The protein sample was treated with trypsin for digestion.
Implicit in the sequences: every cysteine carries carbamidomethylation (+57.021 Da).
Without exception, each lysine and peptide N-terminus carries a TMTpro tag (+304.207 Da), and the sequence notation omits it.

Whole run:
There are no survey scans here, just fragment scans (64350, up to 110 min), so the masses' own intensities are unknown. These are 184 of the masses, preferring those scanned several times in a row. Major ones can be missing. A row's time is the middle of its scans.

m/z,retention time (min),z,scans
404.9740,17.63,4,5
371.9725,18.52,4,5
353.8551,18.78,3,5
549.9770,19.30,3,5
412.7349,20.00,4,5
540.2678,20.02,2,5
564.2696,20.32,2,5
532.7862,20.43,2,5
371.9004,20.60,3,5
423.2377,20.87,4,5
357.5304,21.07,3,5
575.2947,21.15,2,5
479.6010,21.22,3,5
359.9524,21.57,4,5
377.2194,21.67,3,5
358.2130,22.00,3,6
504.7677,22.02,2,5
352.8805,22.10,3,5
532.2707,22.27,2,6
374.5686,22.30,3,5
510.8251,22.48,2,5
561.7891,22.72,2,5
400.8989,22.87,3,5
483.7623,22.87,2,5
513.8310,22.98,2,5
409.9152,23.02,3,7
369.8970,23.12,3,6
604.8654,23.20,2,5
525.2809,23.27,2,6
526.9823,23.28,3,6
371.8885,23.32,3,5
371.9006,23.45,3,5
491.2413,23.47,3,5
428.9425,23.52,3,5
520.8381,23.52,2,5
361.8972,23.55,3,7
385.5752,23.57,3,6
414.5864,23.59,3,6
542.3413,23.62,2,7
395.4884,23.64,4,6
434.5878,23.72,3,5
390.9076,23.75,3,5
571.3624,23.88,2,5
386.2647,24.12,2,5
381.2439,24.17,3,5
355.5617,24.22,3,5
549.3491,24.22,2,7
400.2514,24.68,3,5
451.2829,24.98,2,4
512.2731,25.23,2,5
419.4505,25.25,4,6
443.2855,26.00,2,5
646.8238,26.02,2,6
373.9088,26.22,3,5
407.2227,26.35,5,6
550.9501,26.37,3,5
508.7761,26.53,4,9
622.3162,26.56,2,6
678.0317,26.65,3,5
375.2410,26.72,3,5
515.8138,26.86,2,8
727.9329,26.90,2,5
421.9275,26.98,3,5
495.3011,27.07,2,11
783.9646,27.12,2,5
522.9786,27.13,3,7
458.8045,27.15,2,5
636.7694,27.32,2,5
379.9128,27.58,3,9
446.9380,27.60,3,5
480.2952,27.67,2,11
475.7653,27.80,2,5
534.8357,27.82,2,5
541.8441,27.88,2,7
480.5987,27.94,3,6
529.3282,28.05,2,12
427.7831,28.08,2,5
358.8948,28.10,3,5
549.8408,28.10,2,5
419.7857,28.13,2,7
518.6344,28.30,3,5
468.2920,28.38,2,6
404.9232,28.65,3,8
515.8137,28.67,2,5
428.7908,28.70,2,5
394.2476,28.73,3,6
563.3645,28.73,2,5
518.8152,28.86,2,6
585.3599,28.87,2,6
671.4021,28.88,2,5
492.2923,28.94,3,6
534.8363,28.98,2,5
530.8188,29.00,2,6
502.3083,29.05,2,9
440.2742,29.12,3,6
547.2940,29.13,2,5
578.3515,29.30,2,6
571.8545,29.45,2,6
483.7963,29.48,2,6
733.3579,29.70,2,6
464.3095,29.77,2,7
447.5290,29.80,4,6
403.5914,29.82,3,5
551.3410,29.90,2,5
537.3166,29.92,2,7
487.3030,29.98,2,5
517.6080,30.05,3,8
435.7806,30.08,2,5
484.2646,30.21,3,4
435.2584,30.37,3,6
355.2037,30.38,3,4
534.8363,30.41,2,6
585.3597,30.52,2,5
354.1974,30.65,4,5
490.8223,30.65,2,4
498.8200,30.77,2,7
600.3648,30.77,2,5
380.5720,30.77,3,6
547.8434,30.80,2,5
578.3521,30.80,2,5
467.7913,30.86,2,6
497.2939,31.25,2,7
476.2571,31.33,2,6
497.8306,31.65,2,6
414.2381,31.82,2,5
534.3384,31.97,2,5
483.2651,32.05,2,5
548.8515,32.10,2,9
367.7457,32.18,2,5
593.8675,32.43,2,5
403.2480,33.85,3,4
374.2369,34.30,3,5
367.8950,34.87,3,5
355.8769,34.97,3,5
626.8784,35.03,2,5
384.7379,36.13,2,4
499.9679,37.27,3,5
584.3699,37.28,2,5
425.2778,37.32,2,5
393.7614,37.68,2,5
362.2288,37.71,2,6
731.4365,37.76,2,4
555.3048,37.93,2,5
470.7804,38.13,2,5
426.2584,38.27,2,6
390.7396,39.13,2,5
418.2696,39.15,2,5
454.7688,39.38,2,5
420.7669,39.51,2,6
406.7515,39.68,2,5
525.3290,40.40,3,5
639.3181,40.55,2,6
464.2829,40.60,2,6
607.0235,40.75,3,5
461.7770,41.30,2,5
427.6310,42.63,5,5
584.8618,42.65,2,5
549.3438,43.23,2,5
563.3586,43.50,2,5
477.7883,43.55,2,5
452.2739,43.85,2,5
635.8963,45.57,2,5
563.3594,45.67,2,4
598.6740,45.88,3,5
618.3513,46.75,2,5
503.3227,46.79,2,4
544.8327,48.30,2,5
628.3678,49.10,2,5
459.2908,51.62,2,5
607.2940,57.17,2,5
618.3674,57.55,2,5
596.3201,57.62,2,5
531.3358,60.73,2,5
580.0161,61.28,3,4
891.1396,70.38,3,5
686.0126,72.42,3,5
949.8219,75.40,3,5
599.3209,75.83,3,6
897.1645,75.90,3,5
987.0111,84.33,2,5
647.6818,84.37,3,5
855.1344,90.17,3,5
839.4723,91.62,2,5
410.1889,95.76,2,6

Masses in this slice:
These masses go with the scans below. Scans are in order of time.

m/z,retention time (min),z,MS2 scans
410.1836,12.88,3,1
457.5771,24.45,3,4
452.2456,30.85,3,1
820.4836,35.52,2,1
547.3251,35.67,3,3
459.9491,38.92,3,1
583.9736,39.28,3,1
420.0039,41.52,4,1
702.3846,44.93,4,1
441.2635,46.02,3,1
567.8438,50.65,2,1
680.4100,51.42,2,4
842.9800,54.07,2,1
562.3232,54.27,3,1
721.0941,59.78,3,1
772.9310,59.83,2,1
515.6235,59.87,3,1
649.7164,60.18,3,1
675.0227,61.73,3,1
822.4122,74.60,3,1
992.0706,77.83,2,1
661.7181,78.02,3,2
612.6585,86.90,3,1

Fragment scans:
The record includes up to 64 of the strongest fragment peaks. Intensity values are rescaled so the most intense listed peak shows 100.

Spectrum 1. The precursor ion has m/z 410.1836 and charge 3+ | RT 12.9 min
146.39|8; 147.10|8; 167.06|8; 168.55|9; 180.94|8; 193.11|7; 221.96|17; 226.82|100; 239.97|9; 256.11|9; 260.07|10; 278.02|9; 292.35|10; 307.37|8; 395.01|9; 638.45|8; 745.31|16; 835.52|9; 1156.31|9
Assignment: unknown

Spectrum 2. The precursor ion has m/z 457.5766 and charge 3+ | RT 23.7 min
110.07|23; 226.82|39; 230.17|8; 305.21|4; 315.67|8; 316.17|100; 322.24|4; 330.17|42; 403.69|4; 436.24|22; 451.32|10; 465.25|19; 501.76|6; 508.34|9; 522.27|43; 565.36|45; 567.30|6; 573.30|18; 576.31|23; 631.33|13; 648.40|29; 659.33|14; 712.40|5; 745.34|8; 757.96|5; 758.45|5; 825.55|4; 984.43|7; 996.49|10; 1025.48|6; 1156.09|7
Assignment: CGHM(ox)GGK
ID confidence: 99%
Peak assignments: 451.32 (y_1 +K), 508.34 (y_2 +G), 565.36 (y_3 +G), 712.40 (y_4 +M(ox)), 465.25 (b_1 +C), 522.27 (b_2 +G), 659.33 (b_3 +H), 330.17 (b_3^2+), 403.69 (b_4^2+ +M(ox)), 648.40 (y_4-CH4SO), 631.33 (a_3), 436.24 (prec-CH4SO^3+), 110.07 (immonium H), 305.21 (whole tag)

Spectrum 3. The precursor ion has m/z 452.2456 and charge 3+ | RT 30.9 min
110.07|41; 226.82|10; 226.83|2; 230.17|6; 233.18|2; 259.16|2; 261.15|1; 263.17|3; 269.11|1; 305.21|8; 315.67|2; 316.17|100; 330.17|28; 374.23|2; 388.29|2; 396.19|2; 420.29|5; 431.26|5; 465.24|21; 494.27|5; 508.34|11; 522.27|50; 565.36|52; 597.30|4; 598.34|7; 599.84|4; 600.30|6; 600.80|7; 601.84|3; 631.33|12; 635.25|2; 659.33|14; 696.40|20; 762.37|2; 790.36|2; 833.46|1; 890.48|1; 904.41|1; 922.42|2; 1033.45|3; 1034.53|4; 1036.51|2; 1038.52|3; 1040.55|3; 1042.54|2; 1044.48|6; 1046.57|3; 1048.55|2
Relative to scan 2, this peptide measures about 15.99 Da lighter. Recurring here: scan 2's b_1, b_2, b_3, b_3^2+, y_2 and y_3. Shifted by that mass: that scan's y_4 to 696.40.
Assignment: CGHMGGK
ID confidence: 99%
Peak assignments: 508.34 (y_2 +GK), 565.36 (y_3 +G), 696.40 (y_4 +M), 833.46 (y_5 +H), 890.48 (y_6 +G), 465.24 (b_1 +C), 522.27 (b_2 +G), 659.33 (b_3 +H), 330.17 (b_3^2+), 790.36 (b_4 +M), 904.41 (b_6 +GG), 494.27 (a_2), 631.33 (a_3), 762.37 (a_4), 269.11 (HM internal), 110.07 (immonium H), 305.21 (whole tag)

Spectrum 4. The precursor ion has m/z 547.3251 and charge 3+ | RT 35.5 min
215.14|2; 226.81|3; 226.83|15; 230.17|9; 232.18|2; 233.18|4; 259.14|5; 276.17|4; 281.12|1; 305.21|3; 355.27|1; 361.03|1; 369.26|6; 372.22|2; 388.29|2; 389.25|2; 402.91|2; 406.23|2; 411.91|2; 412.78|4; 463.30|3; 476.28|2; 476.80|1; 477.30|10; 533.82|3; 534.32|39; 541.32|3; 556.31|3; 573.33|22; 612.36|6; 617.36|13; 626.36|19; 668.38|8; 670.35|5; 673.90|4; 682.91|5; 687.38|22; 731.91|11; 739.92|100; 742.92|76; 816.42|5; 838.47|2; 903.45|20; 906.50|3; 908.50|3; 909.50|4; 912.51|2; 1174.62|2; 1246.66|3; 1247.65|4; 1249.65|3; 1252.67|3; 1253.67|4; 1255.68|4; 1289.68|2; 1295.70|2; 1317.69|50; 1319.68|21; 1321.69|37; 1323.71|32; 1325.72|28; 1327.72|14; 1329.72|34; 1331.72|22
Assignment: KSENPSITR
ID confidence: 99%
Peak assignments: 276.17 (y_2 +TR), 389.25 (y_3 +I), 476.28 (y_4 +S), 573.33 (y_5 +P), 687.38 (y_6 +N), 816.42 (y_7 +E), 903.45 (y_8 +S), 369.26 (b_1^2+ +K), 412.78 (b_2^2+ +S), 477.30 (b_3^2+ +E), 534.32 (b_4^2+ +N), 626.36 (b_6^2+ +PS), 682.91 (b_7^2+ +I), 259.14 (y_2-NH3), 372.22 (y_3-NH3), 556.31 (y_5-NH3), 670.35 (y_6-NH3), 617.36 (b_6-H2O^2+), 673.90 (b_7-H2O^2+), 541.32 (prec-H2O^3+), 305.21 (whole tag)

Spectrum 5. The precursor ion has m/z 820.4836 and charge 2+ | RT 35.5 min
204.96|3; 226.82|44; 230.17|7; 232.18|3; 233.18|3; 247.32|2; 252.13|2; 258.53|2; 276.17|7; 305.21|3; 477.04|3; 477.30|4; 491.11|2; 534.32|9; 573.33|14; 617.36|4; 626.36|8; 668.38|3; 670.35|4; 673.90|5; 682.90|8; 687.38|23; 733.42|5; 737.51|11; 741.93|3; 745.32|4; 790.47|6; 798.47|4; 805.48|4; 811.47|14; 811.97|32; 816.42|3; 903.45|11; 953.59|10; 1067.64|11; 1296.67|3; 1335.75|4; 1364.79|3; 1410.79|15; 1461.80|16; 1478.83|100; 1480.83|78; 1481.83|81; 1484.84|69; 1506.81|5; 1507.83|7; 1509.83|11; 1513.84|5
Same neutral mass as scan 4, in a different charge state and at about the same time. The peaks in common include that scan's b_4^2+, b_6^2+, b_7^2+, y_2, y_5, y_6, y_7 and y_8.
Assignment: KSENPSITR
ID confidence: 99%
Peak assignments: 276.17 (y_2 +TR), 573.33 (y_5 +PSI), 687.38 (y_6 +N), 816.42 (y_7 +E), 903.45 (y_8 +S), 737.51 (b_1 +K), 953.59 (b_3 +SE), 1067.64 (b_4 +N), 534.32 (b_4^2+), 626.36 (b_6^2+ +PS), 1364.79 (b_7 +I), 682.90 (b_7^2+), 733.42 (b_8^2+ +T), 670.35 (y_6-NH3), 617.36 (b_6-H2O^2+), 673.90 (b_7-H2O^2+), 811.47 (prec-H2O^2+), 811.97 (prec-NH3^2+), 305.21 (whole tag)

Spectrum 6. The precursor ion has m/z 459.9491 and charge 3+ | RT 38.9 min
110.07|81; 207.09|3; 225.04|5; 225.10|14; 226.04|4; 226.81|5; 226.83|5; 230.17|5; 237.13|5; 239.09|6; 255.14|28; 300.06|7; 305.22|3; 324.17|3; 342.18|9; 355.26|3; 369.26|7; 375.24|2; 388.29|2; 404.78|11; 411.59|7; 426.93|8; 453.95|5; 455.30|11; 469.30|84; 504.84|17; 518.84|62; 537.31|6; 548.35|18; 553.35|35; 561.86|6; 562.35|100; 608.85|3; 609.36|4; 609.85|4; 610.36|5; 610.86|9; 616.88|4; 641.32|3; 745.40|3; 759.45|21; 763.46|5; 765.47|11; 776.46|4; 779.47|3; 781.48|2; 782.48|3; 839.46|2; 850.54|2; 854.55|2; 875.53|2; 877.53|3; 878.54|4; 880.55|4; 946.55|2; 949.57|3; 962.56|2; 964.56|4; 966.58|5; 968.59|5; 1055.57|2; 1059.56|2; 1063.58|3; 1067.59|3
Assignment: KAEVSHV
ID confidence: 98%
Peak assignments: 255.14 (y_2 +HV), 342.18 (y_3 +S), 641.32 (y_6 +AEV), 369.26 (b_1^2+ +K), 404.78 (b_2^2+ +A), 469.30 (b_3^2+ +E), 518.84 (b_4^2+ +V), 562.35 (b_5^2+ +S), 237.13 (y_2-H2O), 324.17 (y_3-H2O), 553.35 (b_5-H2O^2+), 453.95 (prec-H2O^3+), 207.09 (SH-H2O internal), 225.10 (SH internal), 110.07 (immonium H), 305.22 (whole tag)

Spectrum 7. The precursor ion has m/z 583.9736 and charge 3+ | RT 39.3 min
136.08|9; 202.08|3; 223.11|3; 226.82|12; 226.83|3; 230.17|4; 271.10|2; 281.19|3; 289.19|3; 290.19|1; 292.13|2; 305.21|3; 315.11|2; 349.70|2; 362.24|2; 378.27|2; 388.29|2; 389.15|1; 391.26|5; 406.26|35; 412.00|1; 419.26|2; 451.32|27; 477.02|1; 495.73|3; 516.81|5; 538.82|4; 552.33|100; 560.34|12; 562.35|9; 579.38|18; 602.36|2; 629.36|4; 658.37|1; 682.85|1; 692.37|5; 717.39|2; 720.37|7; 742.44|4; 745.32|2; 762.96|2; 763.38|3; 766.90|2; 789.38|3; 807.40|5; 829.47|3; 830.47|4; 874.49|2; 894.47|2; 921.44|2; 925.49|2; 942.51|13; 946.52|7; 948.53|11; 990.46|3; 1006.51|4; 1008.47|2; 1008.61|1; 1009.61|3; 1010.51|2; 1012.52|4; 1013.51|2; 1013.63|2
Assignment: TPGCSNSYQK
ID confidence: 99%
Peak assignments: 451.32 (y_1 +K), 579.38 (y_2 +Q), 290.19 (y_2^2+), 742.44 (y_3 +Y), 829.47 (y_4 +S), 406.26 (b_1 +T), 560.34 (b_3 +PG), 720.37 (b_4 +C), 807.40 (b_5 +S), 921.44 (b_6 +N), 1008.47 (b_7 +S), 562.35 (y_2-NH3), 789.38 (b_5-H2O), 990.46 (b_7-H2O), 378.27 (a_1), 692.37 (a_4), 315.11 (PGC internal), 136.08 (immonium Y), 305.21 (whole tag)

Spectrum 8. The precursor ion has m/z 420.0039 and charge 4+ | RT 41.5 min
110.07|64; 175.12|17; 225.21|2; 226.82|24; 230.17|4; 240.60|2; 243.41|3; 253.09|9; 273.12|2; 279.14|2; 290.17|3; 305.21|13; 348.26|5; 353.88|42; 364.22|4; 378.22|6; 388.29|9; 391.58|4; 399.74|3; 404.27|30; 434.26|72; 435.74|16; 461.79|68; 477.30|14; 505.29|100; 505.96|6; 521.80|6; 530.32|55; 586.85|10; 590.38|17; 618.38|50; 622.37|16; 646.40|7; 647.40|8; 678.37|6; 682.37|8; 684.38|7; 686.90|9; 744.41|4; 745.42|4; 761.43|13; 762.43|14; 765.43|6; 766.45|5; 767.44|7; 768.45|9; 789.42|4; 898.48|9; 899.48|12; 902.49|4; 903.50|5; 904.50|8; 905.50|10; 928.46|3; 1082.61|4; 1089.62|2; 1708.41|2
Assignment: EALHDSLKR
ID confidence: 99%
Peak assignments: 175.12 (y_1 +R), 404.27 (y_4^2+ +SLK), 461.79 (y_5^2+ +D), 530.32 (y_6^2+ +H), 353.88 (y_6^3+), 586.85 (y_7^2+ +L), 391.58 (y_7^3+), 622.37 (y_8^2+ +A), 434.26 (b_1 +E), 505.29 (b_2 +A), 618.38 (b_3 +L), 378.22 (b_4^2+ +H), 435.74 (b_5^2+ +D), 521.80 (y_6-NH3^2+), 477.30 (a_2), 590.38 (a_3), 253.09 (HD internal), 110.07 (immonium H), 305.21 (whole tag)

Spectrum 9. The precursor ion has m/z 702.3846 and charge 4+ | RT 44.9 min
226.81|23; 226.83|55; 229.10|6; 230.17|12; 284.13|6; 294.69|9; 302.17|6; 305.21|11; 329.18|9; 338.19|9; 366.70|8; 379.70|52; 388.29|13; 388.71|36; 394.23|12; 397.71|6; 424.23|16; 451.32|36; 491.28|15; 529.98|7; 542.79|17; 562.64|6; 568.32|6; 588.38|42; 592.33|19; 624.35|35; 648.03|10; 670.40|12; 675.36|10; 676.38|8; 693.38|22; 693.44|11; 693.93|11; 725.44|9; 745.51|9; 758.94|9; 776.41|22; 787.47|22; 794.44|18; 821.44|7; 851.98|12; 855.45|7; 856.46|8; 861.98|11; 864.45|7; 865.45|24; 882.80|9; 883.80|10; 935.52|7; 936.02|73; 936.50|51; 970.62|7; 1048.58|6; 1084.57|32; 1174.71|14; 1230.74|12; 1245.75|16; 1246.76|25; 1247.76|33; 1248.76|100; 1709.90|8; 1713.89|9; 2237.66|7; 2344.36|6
Assignment: ADTTTAAPADAKPMMHHK
ID confidence: 99%
Peak assignments: 451.32 (y_1 +K), 588.38 (y_2 +H), 294.69 (y_2^2+), 725.44 (y_3 +H), 1084.57 (y_6 +PMM), 542.79 (y_6^2+), 758.94 (y_7^2+ +K), 529.98 (y_8^3+ +A), 851.98 (y_9^2+ +D), 568.32 (y_9^3+), 936.02 (y_11^2+ +PA), 624.35 (y_11^3+), 648.03 (y_12^3+ +A), 491.28 (b_2 +AD), 592.33 (b_3 +T), 693.38 (b_4 +T), 865.45 (b_6 +TA), 936.50 (b_7 +A), 861.98 (b_12^2+), 1048.58 (y_14-H2O^2+), 675.36 (b_4-H2O), 776.41 (b_5-H2O), 229.10 (PM internal), 284.13 (PAD internal), 787.47 (PADAK internal), 305.21 (whole tag)

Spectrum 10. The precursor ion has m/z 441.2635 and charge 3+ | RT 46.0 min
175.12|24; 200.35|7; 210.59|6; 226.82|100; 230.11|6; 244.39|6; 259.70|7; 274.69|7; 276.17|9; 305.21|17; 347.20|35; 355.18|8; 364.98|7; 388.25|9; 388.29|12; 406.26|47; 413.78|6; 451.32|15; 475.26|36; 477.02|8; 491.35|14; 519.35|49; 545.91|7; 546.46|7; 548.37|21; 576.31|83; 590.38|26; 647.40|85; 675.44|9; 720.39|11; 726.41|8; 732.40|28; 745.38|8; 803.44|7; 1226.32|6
Assignment: TIAGVTQATR
ID confidence: 99%
Peak assignments: 175.12 (y_1 +R), 276.17 (y_2 +T), 347.20 (y_3 +A), 475.26 (y_4 +Q), 576.31 (y_5 +T), 732.40 (y_7 +GV), 803.44 (y_8 +A), 406.26 (b_1 +T), 519.35 (b_2 +I), 590.38 (b_3 +A), 647.40 (b_4 +G), 491.35 (a_2), 230.11 (TQ internal), 305.21 (whole tag)

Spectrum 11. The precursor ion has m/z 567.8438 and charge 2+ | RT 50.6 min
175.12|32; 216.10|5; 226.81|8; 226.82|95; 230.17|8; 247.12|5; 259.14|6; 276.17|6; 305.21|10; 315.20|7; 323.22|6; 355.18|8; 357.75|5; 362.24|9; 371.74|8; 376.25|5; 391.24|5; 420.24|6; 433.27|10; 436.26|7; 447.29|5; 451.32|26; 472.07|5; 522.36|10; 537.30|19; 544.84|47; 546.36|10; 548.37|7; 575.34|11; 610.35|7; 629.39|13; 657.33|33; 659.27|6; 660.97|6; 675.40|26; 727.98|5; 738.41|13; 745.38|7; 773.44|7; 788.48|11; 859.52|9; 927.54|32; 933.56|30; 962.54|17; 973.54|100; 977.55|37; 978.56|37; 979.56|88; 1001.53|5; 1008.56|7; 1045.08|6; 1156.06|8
Assignment: AADILATR
ID confidence: 80%
Peak assignments: 175.12 (y_1 +R), 276.17 (y_2 +T), 376.25 (b_1 +A), 447.29 (b_2 +A), 675.40 (b_4 +DI), 788.48 (b_5 +L), 859.52 (b_6 +A), 259.14 (y_2-NH3), 305.21 (whole tag)

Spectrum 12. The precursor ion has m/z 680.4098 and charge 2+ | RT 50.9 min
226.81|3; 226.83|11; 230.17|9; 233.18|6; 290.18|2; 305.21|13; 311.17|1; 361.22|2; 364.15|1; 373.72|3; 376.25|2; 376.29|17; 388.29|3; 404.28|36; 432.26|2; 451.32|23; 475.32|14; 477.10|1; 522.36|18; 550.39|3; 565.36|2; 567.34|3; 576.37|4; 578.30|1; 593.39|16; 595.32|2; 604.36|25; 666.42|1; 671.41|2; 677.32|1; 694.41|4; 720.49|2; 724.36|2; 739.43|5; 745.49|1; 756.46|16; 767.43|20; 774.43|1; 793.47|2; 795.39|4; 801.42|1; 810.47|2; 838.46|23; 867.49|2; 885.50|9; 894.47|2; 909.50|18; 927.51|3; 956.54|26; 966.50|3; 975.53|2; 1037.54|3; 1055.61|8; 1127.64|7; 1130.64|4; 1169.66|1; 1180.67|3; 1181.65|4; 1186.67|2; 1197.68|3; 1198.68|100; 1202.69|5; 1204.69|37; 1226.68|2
Assignment: VAEYAAK
ID confidence: 99%
Peak assignments: 451.32 (y_1 +K), 522.36 (y_2 +A), 593.39 (y_3 +A), 756.46 (y_4 +Y), 885.50 (y_5 +E), 956.54 (y_6 +A), 404.28 (b_1 +V), 475.32 (b_2 +A), 604.36 (b_3 +E), 767.43 (b_4 +Y), 838.46 (b_5 +A), 909.50 (b_6 +A), 739.43 (y_4-NH3), 867.49 (y_5-H2O), 376.29 (a_1), 576.37 (a_3), 810.47 (a_5), 671.41 (prec-H2O^2+), 364.15 (AEY internal), 305.21 (whole tag)
Likely co-fragmented peptide: VYVEGGK/2 at m/z 680.41, with 565.36 (y_3), 567.34 (b_2), 666.42 (b_3), 694.41 (y_4), 793.47 (y_5)

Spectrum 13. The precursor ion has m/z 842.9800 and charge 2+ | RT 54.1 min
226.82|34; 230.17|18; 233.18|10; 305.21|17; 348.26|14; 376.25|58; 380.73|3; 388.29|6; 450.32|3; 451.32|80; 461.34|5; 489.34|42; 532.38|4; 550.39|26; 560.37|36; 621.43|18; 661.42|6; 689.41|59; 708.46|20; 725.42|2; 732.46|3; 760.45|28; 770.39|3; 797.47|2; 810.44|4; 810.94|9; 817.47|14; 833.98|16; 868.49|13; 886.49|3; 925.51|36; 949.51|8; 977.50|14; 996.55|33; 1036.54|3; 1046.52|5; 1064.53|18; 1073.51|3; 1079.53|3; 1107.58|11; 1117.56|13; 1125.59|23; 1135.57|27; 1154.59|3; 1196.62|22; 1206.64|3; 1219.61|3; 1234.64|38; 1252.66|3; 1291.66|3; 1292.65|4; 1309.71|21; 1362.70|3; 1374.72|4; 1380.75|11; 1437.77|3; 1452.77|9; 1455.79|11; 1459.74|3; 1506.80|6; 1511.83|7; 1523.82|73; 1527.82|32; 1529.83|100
Assignment: ALAEAGCSAVK
ID confidence: 99%
Peak assignments: 451.32 (y_1 +K), 550.39 (y_2 +V), 621.43 (y_3 +A), 708.46 (y_4 +S), 868.49 (y_5 +C), 925.51 (y_6 +G), 996.55 (y_7 +A), 1125.59 (y_8 +E), 1196.62 (y_9 +A), 1309.71 (y_10 +L), 376.25 (b_1 +A), 489.34 (b_2 +L), 560.37 (b_3 +A), 689.41 (b_4 +E), 760.45 (b_5 +A), 817.47 (b_6 +G), 977.50 (b_7 +C), 1064.53 (b_8 +S), 1135.57 (b_9 +A), 1234.64 (b_10 +V), 1107.58 (y_8-H2O), 1046.52 (b_8-H2O), 1117.56 (b_9-H2O), 348.26 (a_1), 461.34 (a_2), 532.38 (a_3), 661.42 (a_4), 732.46 (a_5), 949.51 (a_7), 1036.54 (a_8), 1206.64 (a_10), 833.98 (prec-H2O^2+), 305.21 (whole tag)

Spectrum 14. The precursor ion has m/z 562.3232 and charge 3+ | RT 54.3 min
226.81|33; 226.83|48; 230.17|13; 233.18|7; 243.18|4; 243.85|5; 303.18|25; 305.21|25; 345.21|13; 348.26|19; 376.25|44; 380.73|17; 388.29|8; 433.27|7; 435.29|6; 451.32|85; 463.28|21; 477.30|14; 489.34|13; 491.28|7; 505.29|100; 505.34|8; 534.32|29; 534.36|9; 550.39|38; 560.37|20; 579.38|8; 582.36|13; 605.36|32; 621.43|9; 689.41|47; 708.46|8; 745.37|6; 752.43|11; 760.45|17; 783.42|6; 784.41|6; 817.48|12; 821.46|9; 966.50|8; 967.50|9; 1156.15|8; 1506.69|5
The same neutral mass as scan 13, at another charge and at about the same time. Recurring here: scan 13's b_3, b_4, b_5, b_6, y_1, y_2, y_3 and y_4.
Assignment: ALAEAGCSAVK
ID confidence: 99%
Peak assignments: 451.32 (y_1 +K), 550.39 (y_2 +V), 621.43 (y_3 +A), 708.46 (y_4 +S), 376.25 (b_1 +A), 489.34 (b_2 +L), 560.37 (b_3 +A), 689.41 (b_4 +E), 760.45 (b_5 +A), 817.48 (b_6 +G), 348.26 (a_1), 305.21 (whole tag)

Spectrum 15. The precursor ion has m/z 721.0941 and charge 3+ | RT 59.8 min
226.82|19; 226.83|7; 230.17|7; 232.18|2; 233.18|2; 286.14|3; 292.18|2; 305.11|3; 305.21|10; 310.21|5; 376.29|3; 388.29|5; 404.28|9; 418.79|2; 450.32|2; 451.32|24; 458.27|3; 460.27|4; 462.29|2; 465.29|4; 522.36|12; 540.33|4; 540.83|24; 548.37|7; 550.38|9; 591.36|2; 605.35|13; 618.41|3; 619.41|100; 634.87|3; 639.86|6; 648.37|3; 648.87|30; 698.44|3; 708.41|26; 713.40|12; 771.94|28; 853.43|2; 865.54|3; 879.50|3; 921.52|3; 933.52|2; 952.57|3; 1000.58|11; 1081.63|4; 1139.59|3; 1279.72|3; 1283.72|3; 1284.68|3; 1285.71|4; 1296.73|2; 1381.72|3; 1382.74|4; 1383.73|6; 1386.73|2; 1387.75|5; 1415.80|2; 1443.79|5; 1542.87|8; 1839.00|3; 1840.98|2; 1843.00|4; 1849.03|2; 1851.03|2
Assignment: VKEDESFVPAK
ID confidence: 99%
Peak assignments: 451.32 (y_1 +K), 522.36 (y_2 +A), 619.41 (y_3 +P), 310.21 (y_3^2+), 865.54 (y_5 +FV), 952.57 (y_6 +S), 1081.63 (y_7 +E), 879.50 (y_10^2+ +KED), 404.28 (b_1 +V), 418.79 (b_2^2+ +K), 540.83 (b_4^2+ +ED), 605.35 (b_5^2+ +E), 1296.73 (b_6 +S), 648.87 (b_6^2+), 1443.79 (b_7 +F), 1542.87 (b_8 +V), 771.94 (b_8^2+), 639.86 (b_6-H2O^2+), 713.40 (b_7-H2O^2+), 376.29 (a_1), 1415.80 (a_7), 305.21 (whole tag)

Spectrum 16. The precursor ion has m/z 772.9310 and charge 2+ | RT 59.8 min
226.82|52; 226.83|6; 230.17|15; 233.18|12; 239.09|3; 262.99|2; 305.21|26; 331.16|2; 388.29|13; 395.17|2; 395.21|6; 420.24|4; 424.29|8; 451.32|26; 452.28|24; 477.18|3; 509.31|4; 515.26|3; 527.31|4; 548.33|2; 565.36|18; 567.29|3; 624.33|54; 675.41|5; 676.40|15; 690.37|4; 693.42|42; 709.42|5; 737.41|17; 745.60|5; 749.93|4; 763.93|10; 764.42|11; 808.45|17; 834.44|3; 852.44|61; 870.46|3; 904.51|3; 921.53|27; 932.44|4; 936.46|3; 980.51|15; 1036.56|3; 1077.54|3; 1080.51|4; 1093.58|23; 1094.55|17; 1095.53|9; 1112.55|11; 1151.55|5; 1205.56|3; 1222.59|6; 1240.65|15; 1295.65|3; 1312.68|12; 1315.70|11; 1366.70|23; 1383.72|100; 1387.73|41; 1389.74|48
Assignment: FGDLDQNK
ID confidence: 99%
Peak assignments: 451.32 (y_1 +K), 565.36 (y_2 +N), 693.42 (y_3 +Q), 808.45 (y_4 +D), 921.53 (y_5 +L), 1036.56 (y_6 +D), 1093.58 (y_7 +G), 452.28 (b_1 +F), 509.31 (b_2 +G), 624.33 (b_3 +D), 737.41 (b_4 +L), 852.44 (b_5 +D), 980.51 (b_6 +Q), 1094.55 (b_7 +N), 548.33 (y_2-NH3), 675.41 (y_3-H2O), 676.40 (y_3-NH3), 904.51 (y_5-NH3), 834.44 (b_5-H2O), 424.29 (a_1), 709.42 (a_4), 763.93 (prec-H2O^2+), 764.42 (prec-NH3^2+), 305.21 (whole tag)

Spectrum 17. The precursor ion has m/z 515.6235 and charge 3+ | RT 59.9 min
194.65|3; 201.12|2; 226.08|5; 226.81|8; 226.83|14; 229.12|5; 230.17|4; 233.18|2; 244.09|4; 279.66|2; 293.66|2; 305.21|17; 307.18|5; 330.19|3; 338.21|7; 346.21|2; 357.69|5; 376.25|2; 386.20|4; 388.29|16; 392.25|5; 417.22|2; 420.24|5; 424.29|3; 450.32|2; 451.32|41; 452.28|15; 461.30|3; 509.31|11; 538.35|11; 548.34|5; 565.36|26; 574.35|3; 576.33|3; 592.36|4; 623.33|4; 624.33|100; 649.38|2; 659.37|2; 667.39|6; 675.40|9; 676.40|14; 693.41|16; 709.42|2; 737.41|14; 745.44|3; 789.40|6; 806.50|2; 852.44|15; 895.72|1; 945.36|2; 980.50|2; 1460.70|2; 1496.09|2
Same neutral mass as scan 16, in a different charge state and at about the same time. Recurring here: scan 16's b_1, b_2, b_3, b_4, b_5, b_6, y_1 and y_2.
Assignment: FGDLDQNK
ID confidence: 99%
Peak assignments: 451.32 (y_1 +K), 565.36 (y_2 +N), 452.28 (b_1 +F), 509.31 (b_2 +G), 624.33 (b_3 +D), 737.41 (b_4 +L), 852.44 (b_5 +D), 980.50 (b_6 +Q), 548.34 (y_2-NH3), 676.40 (y_3-NH3), 424.29 (a_1), 709.42 (a_4), 201.12 (DL-CO internal), 229.12 (DL internal), 244.09 (DQ internal), 305.21 (whole tag)

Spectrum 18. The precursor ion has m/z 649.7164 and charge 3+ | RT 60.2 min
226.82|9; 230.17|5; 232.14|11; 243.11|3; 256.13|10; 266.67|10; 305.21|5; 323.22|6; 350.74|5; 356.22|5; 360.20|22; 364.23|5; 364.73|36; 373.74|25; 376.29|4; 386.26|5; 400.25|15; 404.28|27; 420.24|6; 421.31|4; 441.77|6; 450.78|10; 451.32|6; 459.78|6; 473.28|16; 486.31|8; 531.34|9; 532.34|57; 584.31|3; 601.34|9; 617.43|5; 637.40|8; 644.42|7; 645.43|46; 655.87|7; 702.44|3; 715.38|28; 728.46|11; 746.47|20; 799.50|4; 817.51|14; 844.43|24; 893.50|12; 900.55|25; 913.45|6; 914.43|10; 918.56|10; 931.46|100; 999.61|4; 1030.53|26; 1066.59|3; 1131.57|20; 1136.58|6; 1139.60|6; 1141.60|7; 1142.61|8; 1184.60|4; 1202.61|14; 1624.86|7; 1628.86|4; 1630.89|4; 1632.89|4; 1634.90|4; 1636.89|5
Assignment: DLTKEDWK
ID confidence: 90%
Peak assignments: 451.32 (y_1 +K), 637.40 (y_2 +W), 420.24 (b_1 +D), 655.87 (b_6^2+), 305.21 (whole tag)
Likely co-fragmented peptide: VQLTATVSENQLGQR/3 at m/z 650.03, with 360.20 (y_3), 473.28 (y_4), 532.34 (b_2), 601.34 (y_5), 645.43 (b_3), 715.38 (y_6), 746.47 (b_4), 817.51 (b_5), 844.43 (y_7), 918.56 (b_6), 931.46 (y_8), 1030.53 (y_9), 1131.57 (y_10), 1202.61 (y_11)

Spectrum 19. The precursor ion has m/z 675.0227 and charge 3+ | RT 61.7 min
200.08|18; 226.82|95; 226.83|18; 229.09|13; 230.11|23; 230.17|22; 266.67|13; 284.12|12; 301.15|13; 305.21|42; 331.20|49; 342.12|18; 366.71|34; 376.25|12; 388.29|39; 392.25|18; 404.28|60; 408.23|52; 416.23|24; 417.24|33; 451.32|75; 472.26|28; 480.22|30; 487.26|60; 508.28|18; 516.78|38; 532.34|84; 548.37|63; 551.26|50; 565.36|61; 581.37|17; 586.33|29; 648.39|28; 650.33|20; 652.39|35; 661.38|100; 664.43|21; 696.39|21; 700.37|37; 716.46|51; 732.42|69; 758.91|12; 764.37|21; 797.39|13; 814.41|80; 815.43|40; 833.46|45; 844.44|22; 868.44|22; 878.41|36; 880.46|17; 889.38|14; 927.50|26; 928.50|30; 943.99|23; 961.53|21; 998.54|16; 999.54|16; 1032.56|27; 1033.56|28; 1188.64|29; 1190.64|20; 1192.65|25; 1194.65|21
Assignment: VQEATQAINNVAGTM(ox)R
ID confidence: 99%
Peak assignments: 480.22 (y_4), 551.26 (y_5 +A), 650.33 (y_6 +V), 764.37 (y_7 +N), 878.41 (y_8 +N), 404.28 (b_1 +V), 532.34 (b_2 +Q), 661.38 (b_3 +E), 732.42 (b_4 +A), 833.46 (b_5 +T), 961.53 (b_6 +Q), 1032.56 (b_7 +A), 416.23 (y_4-CH4SO), 487.26 (y_5-CH4SO), 586.33 (y_6-CH4SO), 700.37 (y_7-CH4SO), 814.41 (y_8-CH4SO), 927.50 (y_9-CH4SO), 998.54 (y_10-CH4SO), 230.11 (AGT internal), 301.15 (ATQ internal), 305.21 (whole tag), 928.50 (y_9-CH4SO M+1), 999.54 (y_10-CH4SO M+1), 1033.56 (b_7 M+1)

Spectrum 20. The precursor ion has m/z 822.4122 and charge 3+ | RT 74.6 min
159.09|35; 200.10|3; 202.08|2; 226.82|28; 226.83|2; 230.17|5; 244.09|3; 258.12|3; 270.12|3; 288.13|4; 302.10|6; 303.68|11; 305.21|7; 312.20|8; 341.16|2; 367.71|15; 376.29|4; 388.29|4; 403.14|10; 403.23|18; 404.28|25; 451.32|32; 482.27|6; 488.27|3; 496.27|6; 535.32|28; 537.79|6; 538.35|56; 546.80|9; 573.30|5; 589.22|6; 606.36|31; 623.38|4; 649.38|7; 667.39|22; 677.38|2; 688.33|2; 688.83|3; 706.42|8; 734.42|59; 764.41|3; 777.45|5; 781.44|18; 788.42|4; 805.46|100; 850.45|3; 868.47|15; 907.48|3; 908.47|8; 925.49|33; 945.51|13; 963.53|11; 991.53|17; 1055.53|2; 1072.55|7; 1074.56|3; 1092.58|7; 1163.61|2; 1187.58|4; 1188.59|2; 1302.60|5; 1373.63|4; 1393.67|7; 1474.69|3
Assignment: VMAQAWTADDFGSNESK
ID confidence: 99%
Peak assignments: 451.32 (y_1 +K), 538.35 (y_2 +S), 667.39 (y_3 +E), 781.44 (y_4 +N), 868.47 (y_5 +S), 925.49 (y_6 +G), 1072.55 (y_7 +F), 1187.58 (y_8 +D), 1302.60 (y_9 +D), 1474.69 (y_11 +TA), 404.28 (b_1 +V), 535.32 (b_2 +M), 606.36 (b_3 +A), 734.42 (b_4 +Q), 805.46 (b_5 +A), 991.53 (b_6 +W), 1092.58 (b_7 +T), 1163.61 (b_8 +A), 1393.67 (b_10 +DD), 649.38 (y_3-H2O), 764.41 (y_4-NH3), 850.45 (y_5-H2O), 907.48 (y_6-H2O), 908.47 (y_6-NH3), 1055.53 (y_7-NH3), 788.42 (b_5-NH3), 1074.56 (b_7-H2O), 376.29 (a_1), 706.42 (a_4), 777.45 (a_5), 963.53 (a_6), 200.10 (AQ internal), 202.08 (SN internal), 244.09 (NE internal), 258.12 (AW internal), 270.12 (WT-H2O internal), 288.13 (WT internal), 302.10 (ADD internal), 403.14 (TADD internal), 159.09 (immonium W), 305.21 (whole tag)

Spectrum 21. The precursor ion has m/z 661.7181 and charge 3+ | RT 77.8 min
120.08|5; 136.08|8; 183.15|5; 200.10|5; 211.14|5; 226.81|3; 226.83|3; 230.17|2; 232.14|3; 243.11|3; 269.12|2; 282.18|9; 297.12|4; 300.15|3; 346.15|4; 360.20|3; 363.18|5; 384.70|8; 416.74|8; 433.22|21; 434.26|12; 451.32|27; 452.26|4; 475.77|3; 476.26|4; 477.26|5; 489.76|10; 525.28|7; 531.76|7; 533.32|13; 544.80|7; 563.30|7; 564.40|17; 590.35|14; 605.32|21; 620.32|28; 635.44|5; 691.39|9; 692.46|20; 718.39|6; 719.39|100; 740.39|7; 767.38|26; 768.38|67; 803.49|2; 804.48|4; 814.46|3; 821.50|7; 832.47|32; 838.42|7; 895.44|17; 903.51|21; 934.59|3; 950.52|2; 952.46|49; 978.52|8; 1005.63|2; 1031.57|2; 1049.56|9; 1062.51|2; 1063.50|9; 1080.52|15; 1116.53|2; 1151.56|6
Assignment: GDQYPIALEGALK
ID confidence: 99%
Peak assignments: 451.32 (y_1 +K), 564.40 (y_2 +L), 635.44 (y_3 +A), 692.46 (y_4 +G), 821.50 (y_5 +E), 934.59 (y_6 +L), 1005.63 (y_7 +A), 477.26 (b_2 +GD), 605.32 (b_3 +Q), 768.38 (b_4 +Y), 978.52 (b_6 +PI), 1049.56 (b_7 +A), 803.49 (y_5-H2O), 804.48 (y_5-NH3), 740.39 (a_4), 950.52 (a_6), 282.18 (PIA internal), 300.15 (LEG internal), 136.08 (immonium Y)
Likely co-fragmented peptide: EVGELAQGGAFGSIMGR/3 at m/z 661.68, with 232.14 (y_2), 363.18 (y_3), 476.26 (y_4), 533.32 (b_2), 563.30 (y_5), 590.35 (b_3), 620.32 (y_6), 719.39 (b_4), 767.38 (y_7), 832.47 (b_5), 838.42 (y_8), 895.44 (y_9), 903.51 (b_6), 952.46 (y_10), 1031.57 (b_7), 1080.52 (y_11), 1151.56 (y_12)

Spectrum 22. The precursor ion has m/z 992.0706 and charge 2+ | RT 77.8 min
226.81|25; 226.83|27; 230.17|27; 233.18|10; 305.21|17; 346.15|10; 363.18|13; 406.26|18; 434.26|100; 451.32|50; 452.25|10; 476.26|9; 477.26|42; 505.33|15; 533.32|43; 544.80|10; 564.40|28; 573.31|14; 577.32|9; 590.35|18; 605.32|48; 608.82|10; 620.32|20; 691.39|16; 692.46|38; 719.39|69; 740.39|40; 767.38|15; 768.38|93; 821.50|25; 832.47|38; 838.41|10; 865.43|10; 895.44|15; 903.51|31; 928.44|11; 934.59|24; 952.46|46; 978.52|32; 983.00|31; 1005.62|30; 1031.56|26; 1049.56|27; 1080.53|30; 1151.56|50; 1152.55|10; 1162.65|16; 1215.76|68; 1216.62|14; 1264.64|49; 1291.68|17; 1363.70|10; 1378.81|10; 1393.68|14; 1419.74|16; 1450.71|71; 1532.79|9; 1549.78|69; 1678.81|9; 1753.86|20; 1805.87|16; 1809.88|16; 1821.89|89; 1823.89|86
The same neutral mass as scan 21, at another charge and at about the same time. The peaks in common include that scan's b_6, b_7, y_1, y_2, y_4, y_5, y_6 and y_7.
Assignment: GDQYPIALEGALK
ID confidence: 99%
Peak assignments: 451.32 (y_1 +K), 564.40 (y_2 +L), 692.46 (y_4 +GA), 821.50 (y_5 +E), 934.59 (y_6 +L), 1005.62 (y_7 +A), 1215.76 (y_9 +PI), 477.26 (b_2 +GD), 605.32 (b_3 +Q), 768.38 (b_4 +Y), 978.52 (b_6 +PI), 1049.56 (b_7 +A), 1162.65 (b_8 +L), 1291.68 (b_9 +E), 1419.74 (b_11 +GA), 577.32 (a_3), 740.39 (a_4), 305.21 (whole tag)
Likely co-fragmented peptide: EVGELAQGGAFGSIMGR/2 at m/z 992.02, with 363.18 (y_3), 533.32 (b_2), 590.35 (b_3), 620.32 (y_6), 719.39 (b_4), 767.38 (y_7), 832.47 (b_5), 895.44 (y_9), 903.51 (b_6), 952.46 (y_10), 1031.56 (b_7), 1080.53 (y_11), 1151.56 (y_12), 1264.64 (y_13), 1393.68 (y_14), 1450.71 (y_15), 1549.78 (y_16)

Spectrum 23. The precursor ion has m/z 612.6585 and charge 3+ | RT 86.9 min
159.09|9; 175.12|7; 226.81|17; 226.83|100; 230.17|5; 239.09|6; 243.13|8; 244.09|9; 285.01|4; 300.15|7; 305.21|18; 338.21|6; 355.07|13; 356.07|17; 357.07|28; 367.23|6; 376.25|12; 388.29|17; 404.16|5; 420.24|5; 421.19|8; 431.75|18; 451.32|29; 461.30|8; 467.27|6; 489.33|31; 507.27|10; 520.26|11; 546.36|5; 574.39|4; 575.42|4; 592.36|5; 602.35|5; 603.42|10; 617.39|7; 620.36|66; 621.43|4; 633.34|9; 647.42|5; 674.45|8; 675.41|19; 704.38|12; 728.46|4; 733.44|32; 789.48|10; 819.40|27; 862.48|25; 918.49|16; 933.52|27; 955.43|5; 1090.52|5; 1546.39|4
Assignment: ALWAGDVDALVMDR
ID confidence: 99%
Peak assignments: 175.12 (y_1 +R), 421.19 (y_3 +MD), 520.26 (y_4 +V), 633.34 (y_5 +L), 704.38 (y_6 +A), 819.40 (y_7 +D), 1090.52 (y_10 +GDV), 376.25 (b_1 +A), 489.33 (b_2 +L), 675.41 (b_3 +W), 918.49 (b_6 +AGD), 404.16 (y_3-NH3), 647.42 (a_3), 244.09 (AGD internal), 300.15 (DAL internal), 159.09 (immonium W), 305.21 (whole tag)

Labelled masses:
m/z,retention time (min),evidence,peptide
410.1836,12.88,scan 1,no label
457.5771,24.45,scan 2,CGHM(ox)GGK
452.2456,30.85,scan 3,CGHMGGK
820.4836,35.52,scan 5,KSENPSITR
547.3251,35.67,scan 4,KSENPSITR
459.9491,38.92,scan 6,KAEVSHV
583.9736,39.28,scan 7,TPGCSNSYQK
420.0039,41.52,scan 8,EALHDSLKR
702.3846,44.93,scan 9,ADTTTAAPADAKPMMHHK
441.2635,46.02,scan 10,TIAGVTQATR
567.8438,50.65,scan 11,AADILATR (uncertain)
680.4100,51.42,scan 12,VAEYAAK
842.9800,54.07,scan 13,ALAEAGCSAVK
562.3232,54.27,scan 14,ALAEAGCSAVK
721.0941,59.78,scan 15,VKEDESFVPAK
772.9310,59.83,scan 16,FGDLDQNK
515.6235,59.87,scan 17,FGDLDQNK
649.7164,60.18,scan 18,DLTKEDWK
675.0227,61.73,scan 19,VQEATQAINNVAGTM(ox)R
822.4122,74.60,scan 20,VMAQAWTADDFGSNESK
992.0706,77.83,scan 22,GDQYPIALEGALK
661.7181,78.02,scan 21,GDQYPIALEGALK
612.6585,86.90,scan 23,ALWAGDVDALVMDR